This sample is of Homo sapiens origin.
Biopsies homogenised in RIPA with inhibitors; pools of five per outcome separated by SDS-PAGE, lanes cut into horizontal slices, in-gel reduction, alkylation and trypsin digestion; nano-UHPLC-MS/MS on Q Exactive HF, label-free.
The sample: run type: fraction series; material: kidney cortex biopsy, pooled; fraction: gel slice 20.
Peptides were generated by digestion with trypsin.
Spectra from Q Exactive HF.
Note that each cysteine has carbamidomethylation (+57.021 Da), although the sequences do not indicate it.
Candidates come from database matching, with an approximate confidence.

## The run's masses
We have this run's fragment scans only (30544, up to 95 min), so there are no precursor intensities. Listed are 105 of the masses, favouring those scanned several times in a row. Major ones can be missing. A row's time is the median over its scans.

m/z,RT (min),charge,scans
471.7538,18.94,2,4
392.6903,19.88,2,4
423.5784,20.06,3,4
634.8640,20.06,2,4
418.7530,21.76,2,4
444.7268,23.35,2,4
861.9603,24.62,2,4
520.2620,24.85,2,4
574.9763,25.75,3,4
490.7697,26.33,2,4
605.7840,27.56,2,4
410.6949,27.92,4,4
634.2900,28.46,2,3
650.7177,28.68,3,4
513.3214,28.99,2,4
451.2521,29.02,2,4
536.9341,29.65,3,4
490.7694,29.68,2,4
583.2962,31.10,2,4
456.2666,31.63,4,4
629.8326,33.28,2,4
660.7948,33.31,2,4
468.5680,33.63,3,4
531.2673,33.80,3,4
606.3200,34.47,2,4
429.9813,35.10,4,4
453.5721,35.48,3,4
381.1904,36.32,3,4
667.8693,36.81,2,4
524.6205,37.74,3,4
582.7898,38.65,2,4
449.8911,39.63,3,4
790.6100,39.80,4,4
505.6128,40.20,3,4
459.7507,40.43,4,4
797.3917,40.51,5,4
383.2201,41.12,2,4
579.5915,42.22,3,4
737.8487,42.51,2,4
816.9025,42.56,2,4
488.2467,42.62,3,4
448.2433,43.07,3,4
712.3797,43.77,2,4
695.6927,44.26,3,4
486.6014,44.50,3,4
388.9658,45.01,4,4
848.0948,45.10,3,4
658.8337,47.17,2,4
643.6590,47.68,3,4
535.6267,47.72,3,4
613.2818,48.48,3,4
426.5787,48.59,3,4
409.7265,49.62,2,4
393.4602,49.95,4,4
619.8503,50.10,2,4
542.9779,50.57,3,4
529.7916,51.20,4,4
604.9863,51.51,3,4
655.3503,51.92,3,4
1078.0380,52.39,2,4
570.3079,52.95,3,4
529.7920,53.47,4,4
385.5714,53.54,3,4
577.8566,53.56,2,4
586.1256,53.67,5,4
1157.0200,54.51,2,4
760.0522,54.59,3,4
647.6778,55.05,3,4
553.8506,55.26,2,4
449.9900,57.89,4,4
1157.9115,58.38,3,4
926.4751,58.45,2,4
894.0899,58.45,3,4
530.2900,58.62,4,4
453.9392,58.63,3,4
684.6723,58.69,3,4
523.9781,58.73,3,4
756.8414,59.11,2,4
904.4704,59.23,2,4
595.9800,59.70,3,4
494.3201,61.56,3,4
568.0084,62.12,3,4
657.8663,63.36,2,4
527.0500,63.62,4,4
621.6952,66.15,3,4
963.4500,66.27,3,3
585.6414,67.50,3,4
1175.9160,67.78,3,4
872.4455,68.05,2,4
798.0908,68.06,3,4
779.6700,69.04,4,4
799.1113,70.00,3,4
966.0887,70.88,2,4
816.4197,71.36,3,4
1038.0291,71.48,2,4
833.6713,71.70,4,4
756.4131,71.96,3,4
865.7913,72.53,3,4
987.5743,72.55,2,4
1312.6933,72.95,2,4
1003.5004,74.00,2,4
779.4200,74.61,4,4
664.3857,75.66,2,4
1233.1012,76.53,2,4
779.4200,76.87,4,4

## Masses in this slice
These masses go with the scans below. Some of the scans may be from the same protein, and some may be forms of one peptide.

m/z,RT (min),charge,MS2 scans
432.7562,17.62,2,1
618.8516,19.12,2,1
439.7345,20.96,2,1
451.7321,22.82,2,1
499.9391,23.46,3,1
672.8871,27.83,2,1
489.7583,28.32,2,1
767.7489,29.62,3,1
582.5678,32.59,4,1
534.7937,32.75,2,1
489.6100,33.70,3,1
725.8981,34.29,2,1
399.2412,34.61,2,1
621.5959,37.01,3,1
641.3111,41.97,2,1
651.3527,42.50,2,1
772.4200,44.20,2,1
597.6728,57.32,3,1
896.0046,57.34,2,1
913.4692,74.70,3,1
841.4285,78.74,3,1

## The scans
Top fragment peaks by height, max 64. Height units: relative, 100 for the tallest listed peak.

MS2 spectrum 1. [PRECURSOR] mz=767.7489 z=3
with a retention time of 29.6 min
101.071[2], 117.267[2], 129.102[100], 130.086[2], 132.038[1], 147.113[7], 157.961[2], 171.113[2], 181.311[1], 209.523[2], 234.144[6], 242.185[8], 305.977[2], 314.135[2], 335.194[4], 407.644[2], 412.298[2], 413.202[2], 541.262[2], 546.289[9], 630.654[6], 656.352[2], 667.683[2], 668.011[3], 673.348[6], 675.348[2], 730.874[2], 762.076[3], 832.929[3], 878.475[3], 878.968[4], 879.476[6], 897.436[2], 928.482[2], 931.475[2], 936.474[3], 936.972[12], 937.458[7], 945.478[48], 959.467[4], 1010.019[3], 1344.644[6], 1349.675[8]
Candidates:
1. LGIKPESVQPHRPTTNPNTSK (good, 90%)
Interpreted peaks: 101.071 (imm Q) | 129.102 (y1-H2O) | 130.086 (y1-NH3) | 147.113 (y1) | 171.113 (b2) | 234.144 (y2) | 314.135 (int PES) | 335.194 (y3) | 412.298 (b4) | 413.202 (int PESV) | 541.262 (int PESVQ) | 546.289 (y5) | 673.348 (y18+++) | 675.348 (y12++) | 730.874 (y13-NH3++) | 762.076 (prec-NH3+++) | 878.475 (b16++) | 878.968 (b16++ 13C) | 879.476 (b16++ 13C2) | 936.474 (y17-H2O++) | 936.972 (y17-NH3++) | 945.478 (y17++) | 959.467 (y9) | 1349.675 (y12)

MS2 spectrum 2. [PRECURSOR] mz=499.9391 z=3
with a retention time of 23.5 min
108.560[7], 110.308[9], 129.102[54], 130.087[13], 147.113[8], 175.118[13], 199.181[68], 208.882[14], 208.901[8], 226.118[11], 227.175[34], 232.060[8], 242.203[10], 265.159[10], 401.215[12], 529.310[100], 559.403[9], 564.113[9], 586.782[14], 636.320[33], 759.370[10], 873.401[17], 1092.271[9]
Candidates:
1. ILVGNKNDDPERK (firm, 99%)
Interpreted peaks: 129.102 (y1-H2O) | 130.087 (y1-NH3) | 147.113 (y1) | 199.181 (a2) | 227.175 (b2) | 265.159 (y4++) | 529.310 (y4) | 586.782 (y10++) | 636.320 (y11++) | 759.370 (y6) | 873.401 (y7)

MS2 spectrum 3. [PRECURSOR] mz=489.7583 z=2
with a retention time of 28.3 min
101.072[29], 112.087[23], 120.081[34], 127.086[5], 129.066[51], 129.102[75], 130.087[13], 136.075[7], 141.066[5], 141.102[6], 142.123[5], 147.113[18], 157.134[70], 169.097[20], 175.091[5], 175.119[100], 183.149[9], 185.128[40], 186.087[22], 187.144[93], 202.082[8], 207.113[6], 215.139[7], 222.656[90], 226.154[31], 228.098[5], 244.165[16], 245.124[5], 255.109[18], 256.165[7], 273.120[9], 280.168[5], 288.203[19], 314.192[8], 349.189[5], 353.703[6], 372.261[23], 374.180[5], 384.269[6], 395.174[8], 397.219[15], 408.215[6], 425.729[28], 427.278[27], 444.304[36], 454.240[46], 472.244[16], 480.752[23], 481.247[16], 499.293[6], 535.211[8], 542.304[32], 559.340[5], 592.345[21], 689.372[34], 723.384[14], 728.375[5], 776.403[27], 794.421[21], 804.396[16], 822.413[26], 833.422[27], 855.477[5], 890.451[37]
Candidates:
1. AGGSFDLRR (firm, 99%)
Interpreted peaks: 101.072 (a2) | 112.087 (imm R-NH3) | 120.081 (imm F) | 129.066 (b2) | 175.119 (y1) | 186.087 (b3) | 202.082 (int GGS) | 245.124 (a4) | 255.109 (b4-H2O) | 273.120 (b4) | 280.168 (y4++) | 314.192 (y2-NH3) | 353.703 (y5++) | 397.219 (y6++) | 425.729 (y7++) | 427.278 (y3-NH3) | 444.304 (y3) | 454.240 (y8++) | 480.752 (prec-H2O++) | 481.247 (prec-NH3++) | 535.211 (b6) | 542.304 (y4-NH3) | 689.372 (y5-NH3) | 776.403 (y6-NH3) | 804.396 (b8) | 833.422 (y7-NH3) | 890.451 (y8-NH3)

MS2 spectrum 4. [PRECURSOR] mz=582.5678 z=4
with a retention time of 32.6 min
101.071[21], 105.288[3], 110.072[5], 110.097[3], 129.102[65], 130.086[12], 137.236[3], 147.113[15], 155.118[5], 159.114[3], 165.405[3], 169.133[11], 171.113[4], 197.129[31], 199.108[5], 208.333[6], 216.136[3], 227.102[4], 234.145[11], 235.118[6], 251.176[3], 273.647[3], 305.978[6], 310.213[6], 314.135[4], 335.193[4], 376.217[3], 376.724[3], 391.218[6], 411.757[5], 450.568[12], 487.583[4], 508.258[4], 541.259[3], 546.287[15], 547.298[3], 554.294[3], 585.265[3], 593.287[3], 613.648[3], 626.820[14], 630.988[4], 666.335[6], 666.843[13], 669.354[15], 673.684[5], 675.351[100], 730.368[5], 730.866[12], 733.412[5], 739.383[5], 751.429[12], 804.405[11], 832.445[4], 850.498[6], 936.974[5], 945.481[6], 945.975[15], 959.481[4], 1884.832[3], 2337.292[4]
Compared with scan 1, the neutral mass is about 26.02 Da heavier. Shared peaks include scan 1's y1, y2, y3, y5, y9, y12++ and y17++. Shifted by that mass: that scan's b2 to 197.129.
Candidates:
1. [Delta:H(2)C(2)]-LGIKPESVQPHRPTTNPNTSK (good, 85%)
Interpreted peaks: 101.071 (imm Q) | 110.072 (imm H) | 129.102 (y1-H2O) | 130.086 (y1-NH3) | 147.113 (y1) | 169.133 (a2) | 171.113 (int GI) | 197.129 (b2) | 199.108 (int PT) | 216.136 (y2-H2O) | 227.102 (int PE) | 234.145 (y2) | 235.118 (int PH) | 273.647 (y5++) | 310.213 (b3) | 314.135 (int PES) | 335.193 (y3) | 376.217 (b7++) | 391.218 (int PHR) | 450.568 (y12+++) | 541.259 (int PESVQ) | 546.287 (y5) | 626.820 (y11++) | 666.335 (y12-H2O++) | 666.843 (y12-NH3++) | 675.351 (y12++) | 730.368 (y13-H2O++) | 730.866 (y13-NH3++) | 733.412 (b13++) | 739.383 (y13++) | 751.429 (b7) | 850.498 (b8) | 936.974 (y17-NH3++) | 945.481 (y17++) | 959.481 (y9)

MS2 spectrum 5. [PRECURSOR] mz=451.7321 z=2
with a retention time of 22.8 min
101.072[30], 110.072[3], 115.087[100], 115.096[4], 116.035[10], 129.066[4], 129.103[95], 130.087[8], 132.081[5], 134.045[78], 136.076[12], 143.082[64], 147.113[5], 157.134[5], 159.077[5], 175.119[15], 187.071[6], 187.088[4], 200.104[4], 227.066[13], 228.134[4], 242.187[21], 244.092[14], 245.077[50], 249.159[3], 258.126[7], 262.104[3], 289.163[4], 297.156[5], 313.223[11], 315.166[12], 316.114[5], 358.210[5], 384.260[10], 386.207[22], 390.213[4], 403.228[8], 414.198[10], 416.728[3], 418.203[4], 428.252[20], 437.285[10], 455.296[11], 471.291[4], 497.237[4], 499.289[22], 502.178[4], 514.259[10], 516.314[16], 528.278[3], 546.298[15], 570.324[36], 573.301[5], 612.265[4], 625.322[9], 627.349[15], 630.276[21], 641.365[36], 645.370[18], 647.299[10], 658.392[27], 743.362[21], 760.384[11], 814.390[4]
Candidates:
1. AALKADAQD (firm, 99%)
Interpreted peaks: 101.072 (imm Q) | 115.087 (a2) | 116.035 (y1-H2O) | 134.045 (y1) | 143.082 (b2) | 159.077 (int AD-CO) | 187.071 (int AD) | 200.104 (int AQ) | 242.187 (int LK) | 244.092 (y2-H2O) | 245.077 (y2-NH3) | 262.104 (y2) | 313.223 (int ALK) | 315.166 (int KAD) | 316.114 (y3-NH3) | 384.260 (b4) | 428.252 (int LKAD) | 437.285 (b5-H2O) | 455.296 (b5) | 502.178 (y5-NH3) | 570.324 (b6) | 630.276 (y6-NH3) | 641.365 (b7) | 647.299 (y6) | 743.362 (y7-NH3) | 760.384 (y7) | 814.390 (y8-NH3)

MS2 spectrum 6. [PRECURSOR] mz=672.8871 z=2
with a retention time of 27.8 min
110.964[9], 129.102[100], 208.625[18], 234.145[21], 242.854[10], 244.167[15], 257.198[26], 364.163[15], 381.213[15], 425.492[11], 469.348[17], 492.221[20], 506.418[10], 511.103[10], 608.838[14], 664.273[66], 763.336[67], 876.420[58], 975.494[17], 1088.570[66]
Candidates:
1. KKLVIVGDGACGK (firm, 99%)
Interpreted peaks: 129.102 (y1-H2O) | 257.198 (b2) | 364.163 (y3) | 469.348 (b4) | 492.221 (y5) | 608.838 (y12++) | 664.273 (y7) | 763.336 (y8) | 876.420 (y9) | 975.494 (y10) | 1088.570 (y11)

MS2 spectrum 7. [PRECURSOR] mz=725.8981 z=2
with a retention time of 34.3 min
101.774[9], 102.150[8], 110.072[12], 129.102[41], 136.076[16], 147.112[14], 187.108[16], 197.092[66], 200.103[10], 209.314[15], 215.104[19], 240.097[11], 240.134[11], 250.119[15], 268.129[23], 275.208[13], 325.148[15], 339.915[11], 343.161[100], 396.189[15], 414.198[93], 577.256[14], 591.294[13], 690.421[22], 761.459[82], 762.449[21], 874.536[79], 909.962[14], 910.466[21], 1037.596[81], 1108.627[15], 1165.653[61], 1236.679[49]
Candidates:
1. [Acetyl]-ATAGAYIASQTVKK (good, 85%)
Interpreted peaks: 129.102 (y1-H2O) | 136.076 (imm Y) | 147.112 (y1) | 187.108 (a2) | 197.092 (b2-H2O) | 200.103 (int AGA) | 215.104 (b2) | 268.129 (b3-H2O) | 275.208 (y2) | 325.148 (b4-H2O) | 343.161 (b4) | 396.189 (b5-H2O) | 414.198 (b5) | 577.256 (b6) | 690.421 (y6) | 761.459 (y7) | 874.536 (y8) | 1037.596 (y9) | 1108.627 (y10) | 1165.653 (y11) | 1236.679 (y12)

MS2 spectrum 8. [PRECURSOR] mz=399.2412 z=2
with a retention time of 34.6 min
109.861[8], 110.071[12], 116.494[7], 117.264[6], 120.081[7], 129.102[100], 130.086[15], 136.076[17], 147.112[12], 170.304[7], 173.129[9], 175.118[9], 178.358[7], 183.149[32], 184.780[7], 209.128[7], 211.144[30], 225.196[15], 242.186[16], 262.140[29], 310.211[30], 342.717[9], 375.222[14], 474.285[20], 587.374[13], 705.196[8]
Candidates:
1. [Gln->pyro-Glu]-QVIVIDK (firm, 99%)
Interpreted peaks: 129.102 (y1-H2O) | 130.086 (y1-NH3) | 147.112 (y1) | 262.140 (y2) | 375.222 (y3) | 474.285 (y4) | 587.374 (y5)

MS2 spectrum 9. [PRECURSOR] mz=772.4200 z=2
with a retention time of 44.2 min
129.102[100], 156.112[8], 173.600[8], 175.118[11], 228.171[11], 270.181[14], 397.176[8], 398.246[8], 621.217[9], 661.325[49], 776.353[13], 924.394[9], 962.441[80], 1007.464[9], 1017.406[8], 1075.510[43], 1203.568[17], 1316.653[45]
Candidates:
1. VKLQIWDTAGQER (good, 90%)
Interpreted peaks: 175.118 (y1) | 228.171 (b2) | 661.325 (y6) | 776.353 (y7) | 962.441 (y8) | 1075.510 (y9) | 1203.568 (y10) | 1316.653 (y11)

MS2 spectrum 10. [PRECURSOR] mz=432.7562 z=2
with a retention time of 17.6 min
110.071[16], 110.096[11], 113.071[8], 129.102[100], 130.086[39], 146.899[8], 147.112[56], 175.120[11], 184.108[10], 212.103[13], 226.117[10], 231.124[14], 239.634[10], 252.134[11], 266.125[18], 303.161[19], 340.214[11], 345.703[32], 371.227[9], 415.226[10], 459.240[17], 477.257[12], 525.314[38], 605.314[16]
Candidates:
1. [Delta:H(2)C(2)]-ANKHQIK (good, 90%)
Interpreted peaks: 110.071 (imm H) | 129.102 (y1-H2O) | 130.086 (y1-NH3) | 147.112 (y1) | 184.108 (a2) | 212.103 (b2) | 266.125 (int HQ) | 303.161 (b5++) | 371.227 (y3-NH3) | 477.257 (b4) | 525.314 (y4) | 605.314 (b5)

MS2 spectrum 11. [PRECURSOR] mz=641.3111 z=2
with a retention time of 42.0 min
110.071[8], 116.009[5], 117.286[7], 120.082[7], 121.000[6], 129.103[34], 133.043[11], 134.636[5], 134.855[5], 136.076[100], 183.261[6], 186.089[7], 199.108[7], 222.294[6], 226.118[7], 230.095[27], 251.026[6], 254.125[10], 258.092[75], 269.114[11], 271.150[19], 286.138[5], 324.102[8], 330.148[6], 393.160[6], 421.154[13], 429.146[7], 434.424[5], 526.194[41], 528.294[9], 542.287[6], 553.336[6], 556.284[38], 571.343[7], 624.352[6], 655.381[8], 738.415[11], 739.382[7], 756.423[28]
Candidates:
1. GQKDLLTPCYS (firm, 99%)
Interpreted peaks: 133.043 (imm C(cam)) | 136.076 (imm Y) | 186.089 (b2) | 269.114 (y2) | 421.154 (int PCY) | 429.146 (y3) | 526.194 (y4) | 542.287 (b5) | 655.381 (b6) | 738.415 (b7-H2O) | 756.423 (b7)

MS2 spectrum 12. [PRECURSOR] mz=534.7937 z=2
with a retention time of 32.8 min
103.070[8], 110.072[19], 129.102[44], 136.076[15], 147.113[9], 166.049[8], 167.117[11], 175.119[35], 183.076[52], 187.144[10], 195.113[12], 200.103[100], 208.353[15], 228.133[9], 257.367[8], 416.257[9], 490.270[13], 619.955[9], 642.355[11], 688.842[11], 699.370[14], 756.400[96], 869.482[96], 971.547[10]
Candidates:
1. AQLGGPELQR (firm, 99%)
Interpreted peaks: 175.119 (y1) | 183.076 (b2-NH3) | 200.103 (b2) | 228.133 (int LGG) | 416.257 (y3) | 490.270 (y9-H2O++) | 642.355 (y5) | 699.370 (y6) | 756.400 (y7) | 869.482 (y8)

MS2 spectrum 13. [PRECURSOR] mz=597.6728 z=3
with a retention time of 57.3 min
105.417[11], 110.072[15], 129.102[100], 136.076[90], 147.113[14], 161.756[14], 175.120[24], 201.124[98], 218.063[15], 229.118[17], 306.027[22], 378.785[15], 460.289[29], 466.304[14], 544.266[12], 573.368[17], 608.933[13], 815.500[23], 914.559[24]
Candidates:
1. DLYTQQKVEILTALR (good, 90%)
Interpreted peaks: 136.076 (imm Y) | 175.120 (y1) | 201.124 (a2) | 229.118 (b2) | 460.289 (y4) | 573.368 (y5) | 815.500 (y7) | 914.559 (y8)

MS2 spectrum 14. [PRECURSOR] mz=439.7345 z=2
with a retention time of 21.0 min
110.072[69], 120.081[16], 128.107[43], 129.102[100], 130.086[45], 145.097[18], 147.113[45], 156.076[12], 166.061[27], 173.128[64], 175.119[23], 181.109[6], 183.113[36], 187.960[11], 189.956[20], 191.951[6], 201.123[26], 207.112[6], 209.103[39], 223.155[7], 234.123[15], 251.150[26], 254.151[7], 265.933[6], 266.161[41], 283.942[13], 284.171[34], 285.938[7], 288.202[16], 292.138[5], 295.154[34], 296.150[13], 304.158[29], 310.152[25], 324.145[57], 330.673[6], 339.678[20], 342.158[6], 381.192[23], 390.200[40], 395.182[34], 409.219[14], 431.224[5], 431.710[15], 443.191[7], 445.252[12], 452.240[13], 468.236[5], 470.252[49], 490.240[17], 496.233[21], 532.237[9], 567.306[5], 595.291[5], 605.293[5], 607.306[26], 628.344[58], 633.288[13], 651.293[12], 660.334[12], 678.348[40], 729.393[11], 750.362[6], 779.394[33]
Candidates:
1. VTAHWHK (firm, 99%)
Interpreted peaks: 110.072 (imm H) | 129.102 (y1-H2O) | 130.086 (y1-NH3) | 147.113 (y1) | 173.128 (a2) | 181.109 (int AH-CO) | 183.113 (b2-H2O) | 201.123 (b2) | 209.103 (int AH) | 254.151 (b3-H2O) | 266.161 (y2-H2O) | 284.171 (y2) | 292.138 (int TAH-H2O) | 296.150 (int HW-CO) | 304.158 (y4++) | 310.152 (int TAH) | 324.145 (int HW) | 339.678 (y5++) | 381.192 (y6-H2O++) | 390.200 (y6++) | 395.182 (int AHW) | 409.219 (b4) | 431.224 (prec-NH3++) | 452.240 (y3-H2O) | 470.252 (y3) | 496.233 (int TAHW) | 532.237 (int AHWH) | 567.306 (a5) | 595.291 (b5) | 607.306 (y4) | 678.348 (y5) | 779.394 (y6)

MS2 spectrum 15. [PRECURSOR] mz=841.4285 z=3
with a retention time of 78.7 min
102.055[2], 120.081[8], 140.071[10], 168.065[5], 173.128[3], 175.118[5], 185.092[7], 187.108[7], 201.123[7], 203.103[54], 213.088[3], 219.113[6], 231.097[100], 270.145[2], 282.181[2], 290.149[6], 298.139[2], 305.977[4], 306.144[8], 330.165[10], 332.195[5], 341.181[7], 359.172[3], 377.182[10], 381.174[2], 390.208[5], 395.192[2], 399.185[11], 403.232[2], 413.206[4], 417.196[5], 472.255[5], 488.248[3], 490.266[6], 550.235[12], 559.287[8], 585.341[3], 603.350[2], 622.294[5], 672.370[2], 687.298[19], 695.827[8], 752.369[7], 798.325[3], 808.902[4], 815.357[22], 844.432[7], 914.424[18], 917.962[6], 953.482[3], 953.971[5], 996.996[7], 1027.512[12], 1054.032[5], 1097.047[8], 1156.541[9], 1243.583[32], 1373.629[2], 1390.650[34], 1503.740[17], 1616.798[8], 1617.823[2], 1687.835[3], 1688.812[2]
Candidates:
1. TEVSLSAFALLFSELVQHCQSR (firm, 99%)
Interpreted peaks: 102.055 (imm E) | 120.081 (imm F) | 173.128 (int SL-CO) | 175.118 (y1) | 187.108 (int VS) | 201.123 (int SL) | 203.103 (a2) | 213.088 (b2-H2O) | 219.113 (int AF) | 231.097 (b2) | 290.149 (int AFA) | 306.144 (int SAF) | 330.165 (b3) | 332.195 (int FAL) | 377.182 (int SAFA) | 390.208 (y3) | 399.185 (b4-H2O) | 403.232 (int AFAL) | 417.196 (b4) | 550.235 (y4) | 622.294 (y10++) | 687.298 (y5) | 695.827 (y11++) | 752.369 (y12++) | 798.325 (y6-NH3) | 808.902 (y13++) | 815.357 (y6) | 844.432 (y14++) | 914.424 (y7) | 917.962 (y15++) | 953.482 (y16++) | 996.996 (y17++) | 1027.512 (y8) | 1097.047 (y19++) | 1156.541 (y9) | 1243.583 (y10) | 1373.629 (y11-NH3) | 1390.650 (y11) | 1503.740 (y12) | 1616.798 (y13) | 1687.835 (y14)

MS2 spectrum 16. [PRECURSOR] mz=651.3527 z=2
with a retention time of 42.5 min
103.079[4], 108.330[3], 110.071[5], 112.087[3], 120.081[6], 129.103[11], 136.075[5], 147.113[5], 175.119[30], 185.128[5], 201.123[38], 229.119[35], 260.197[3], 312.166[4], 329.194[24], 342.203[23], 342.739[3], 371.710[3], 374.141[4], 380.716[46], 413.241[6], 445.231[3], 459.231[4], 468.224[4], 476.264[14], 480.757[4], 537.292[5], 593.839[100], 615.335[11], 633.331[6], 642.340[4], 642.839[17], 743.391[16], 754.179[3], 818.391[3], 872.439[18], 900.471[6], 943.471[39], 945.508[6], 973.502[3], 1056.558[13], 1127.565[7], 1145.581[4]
Candidates:
1. DLLAEQRFPGR (firm, 99%)
Interpreted peaks: 112.087 (imm R-NH3) | 120.081 (imm F) | 175.119 (y1) | 185.128 (int LA) | 201.123 (a2) | 229.119 (b2) | 312.166 (y3-NH3) | 329.194 (y3) | 342.203 (b3) | 380.716 (y6++) | 413.241 (b4) | 445.231 (y7++) | 459.231 (y4-NH3) | 476.264 (y4) | 480.757 (y8++) | 537.292 (y9++) | 593.839 (y10++) | 615.335 (y5-NH3) | 642.340 (prec-H2O++) | 642.839 (prec-NH3++) | 743.391 (y6-NH3) | 872.439 (y7-NH3) | 943.471 (y8-NH3) | 973.502 (b8) | 1056.558 (y9-NH3) | 1127.565 (b10)

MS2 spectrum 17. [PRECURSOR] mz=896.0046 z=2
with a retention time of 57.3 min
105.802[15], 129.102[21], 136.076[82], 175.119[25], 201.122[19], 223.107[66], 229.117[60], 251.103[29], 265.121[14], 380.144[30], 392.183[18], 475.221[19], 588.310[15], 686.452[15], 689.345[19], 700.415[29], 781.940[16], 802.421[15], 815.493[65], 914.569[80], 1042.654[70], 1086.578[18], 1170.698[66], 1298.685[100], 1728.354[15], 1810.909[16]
Same neutral mass as scan 13, in a different charge state and at about the same time. Recurring here: scan 13's b2, y1, y7 and y8.
Candidates:
1. DLYTQQKVEILTALR (firm, 99%)
Interpreted peaks: 136.076 (imm Y) | 175.119 (y1) | 201.122 (a2) | 229.117 (b2) | 392.183 (b3) | 475.221 (b4-H2O) | 686.452 (y6) | 700.415 (y12++) | 781.940 (y13++) | 815.493 (y7) | 914.569 (y8) | 1042.654 (y9) | 1170.698 (y10)

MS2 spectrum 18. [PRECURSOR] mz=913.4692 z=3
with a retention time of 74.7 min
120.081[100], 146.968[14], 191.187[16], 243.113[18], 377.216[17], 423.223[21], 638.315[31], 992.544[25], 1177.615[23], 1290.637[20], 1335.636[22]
Candidates:
1. LGEKLTADDEAFLSANAGAILSQFEK (tentative, 60%)
Interpreted peaks: 120.081 (imm F) | 423.223 (y3) | 638.315 (y5) | 992.544 (y9) | 1177.615 (y11) | 1290.637 (b12)

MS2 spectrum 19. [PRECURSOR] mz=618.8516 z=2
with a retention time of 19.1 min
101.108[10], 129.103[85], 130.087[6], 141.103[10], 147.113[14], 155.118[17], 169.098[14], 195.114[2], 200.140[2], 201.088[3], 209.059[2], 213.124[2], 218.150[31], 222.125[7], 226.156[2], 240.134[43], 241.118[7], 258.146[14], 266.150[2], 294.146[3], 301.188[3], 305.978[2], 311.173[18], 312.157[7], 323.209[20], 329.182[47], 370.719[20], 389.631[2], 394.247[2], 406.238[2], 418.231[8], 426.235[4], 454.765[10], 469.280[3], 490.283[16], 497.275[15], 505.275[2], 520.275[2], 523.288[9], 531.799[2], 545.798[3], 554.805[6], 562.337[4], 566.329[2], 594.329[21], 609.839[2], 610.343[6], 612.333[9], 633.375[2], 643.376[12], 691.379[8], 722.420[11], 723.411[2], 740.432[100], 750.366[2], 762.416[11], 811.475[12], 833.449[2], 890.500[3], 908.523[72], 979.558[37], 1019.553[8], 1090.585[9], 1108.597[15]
Candidates:
1. KEAPAPPKAEAK (firm, 99%)
Interpreted peaks: 101.108 (a1) | 129.103 (y1-H2O) | 130.087 (y1-NH3) | 141.103 (int AP-CO) | 147.113 (y1) | 169.098 (int AP) | 195.114 (int PP) | 200.140 (y2-H2O) | 201.088 (int EA) | 218.150 (y2) | 226.156 (int PK) | 240.134 (b2-H2O) | 241.118 (b2-NH3) | 258.146 (b2) | 266.150 (int PAP) | 301.188 (a3) | 311.173 (b3-H2O) | 312.157 (b3-NH3) | 323.209 (int PPK) | 329.182 (b3) | 370.719 (y7++) | 394.247 (int APPK) | 406.238 (y8++) | 418.231 (y4) | 426.235 (b4) | 454.765 (y9++) | 469.280 (a5) | 490.283 (y10++) | 497.275 (b5) | 523.288 (int PPKAE) | 545.798 (b11++) | 554.805 (y11++) | 562.337 (int PAPPKA) | 566.329 (a6) | 594.329 (b6) | 610.343 (prec-NH3++) | 643.376 (y6) | 691.379 (b7) | 722.420 (y7-H2O) | 723.411 (y7-NH3) | 740.432 (y7) | 811.475 (y8) | 908.523 (y9) | 979.558 (y10) | 1019.553 (b10) | 1090.585 (b11) | 1108.597 (y11)

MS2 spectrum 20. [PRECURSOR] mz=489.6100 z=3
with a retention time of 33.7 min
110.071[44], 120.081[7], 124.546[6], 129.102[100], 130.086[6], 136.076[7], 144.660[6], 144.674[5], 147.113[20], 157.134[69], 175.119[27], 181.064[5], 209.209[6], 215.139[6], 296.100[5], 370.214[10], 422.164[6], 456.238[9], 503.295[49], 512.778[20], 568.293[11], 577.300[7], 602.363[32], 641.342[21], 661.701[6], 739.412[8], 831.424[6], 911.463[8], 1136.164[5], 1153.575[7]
Candidates: none found

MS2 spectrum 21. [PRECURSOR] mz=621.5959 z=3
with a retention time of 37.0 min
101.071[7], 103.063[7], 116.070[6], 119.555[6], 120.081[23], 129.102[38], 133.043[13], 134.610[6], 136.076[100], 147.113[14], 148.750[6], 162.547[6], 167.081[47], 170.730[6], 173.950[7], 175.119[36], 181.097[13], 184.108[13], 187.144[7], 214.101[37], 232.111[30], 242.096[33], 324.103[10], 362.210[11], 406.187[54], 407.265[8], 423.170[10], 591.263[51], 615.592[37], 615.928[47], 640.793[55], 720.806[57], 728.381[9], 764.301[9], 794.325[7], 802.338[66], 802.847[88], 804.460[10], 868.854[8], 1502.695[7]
Candidates:
1. QMYCVFNRNEDACR (firm, 99%)
Interpreted peaks: 101.071 (a1) | 120.081 (imm F) | 133.043 (imm C(cam)) | 136.076 (imm Y) | 175.119 (y1) | 232.111 (a2) | 242.096 (b2-H2O) | 324.103 (int YC) | 406.187 (y3) | 423.170 (b3) | 591.263 (y9++) | 615.592 (prec-H2O+++) | 615.928 (prec-NH3+++) | 640.793 (y10++) | 720.806 (y11++) | 764.301 (y6) | 802.338 (y12++) | 802.847 (y12++ 13C)

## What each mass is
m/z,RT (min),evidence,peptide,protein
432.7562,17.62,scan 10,[Delta:H(2)C(2)]-ANKHQIK,RPL23A
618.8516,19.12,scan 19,KEAPAPPKAEAK,RPL23A
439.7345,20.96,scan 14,VTAHWHK,TRAPPC5
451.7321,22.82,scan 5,AALKADAQD,MRPS25
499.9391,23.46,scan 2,ILVGNKNDDPERK,RAB35
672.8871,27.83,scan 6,KKLVIVGDGACGK,RHOA (or a close relative)
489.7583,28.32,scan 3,AGGSFDLRR,SYNGR2
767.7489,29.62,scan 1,LGIKPESVQPHRPTTNPNTSK,CSRP2
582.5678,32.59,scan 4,[Delta:H(2)C(2)]-LGIKPESVQPHRPTTNPNTSK,CSRP2
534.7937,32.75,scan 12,AQLGGPELQR,PDF
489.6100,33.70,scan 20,no label,-
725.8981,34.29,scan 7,[Acetyl]-ATAGAYIASQTVKK,PSMB5
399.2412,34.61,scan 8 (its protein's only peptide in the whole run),[Gln->pyro-Glu]-QVIVIDK,GRIP1 (rests on one peptide)
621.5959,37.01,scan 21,QMYCVFNRNEDACR,SYNGR2
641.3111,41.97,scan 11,GQKDLLTPCYS,HEXB
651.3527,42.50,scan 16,DLLAEQRFPGR,THEM6
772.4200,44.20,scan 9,VKLQIWDTAGQER,RAB35 (or a close relative)
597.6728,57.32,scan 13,DLYTQQKVEILTALR,LZIC
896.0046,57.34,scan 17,DLYTQQKVEILTALR,LZIC
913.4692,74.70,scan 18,LGEKLTADDEAFLSANAGAILSQFEK (uncertain),"LZIC, if the peptide is right"
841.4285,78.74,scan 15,TEVSLSAFALLFSELVQHCQSR,TRAPPC5

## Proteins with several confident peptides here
- Scans 2 and 9: 2 peptides of Ras-related protein Rab-35 (RAB35, Q15286). These scans cover residues 57-69 and 116-128 of its 201 residues. 1 of the peptides could also come from a close relative.
- Scans 3 and 21: 2 peptides of Synaptogyrin-2 (SYNGR2, O43760). These scans cover residues 11-19 and 56-69 of its 224 residues.
- Scans 10 and 19: 2 peptides of Large ribosomal subunit protein uL23 (RPL23A, P62750). These scans cover residues 7-18 and 104-110 of its 156 residues.
- Scans 14 and 15: 2 peptides of Trafficking protein particle complex subunit 5 (TRAPPC5, Q8IUR0). These scans cover residues 22-43 and 160-166 of its 188 residues.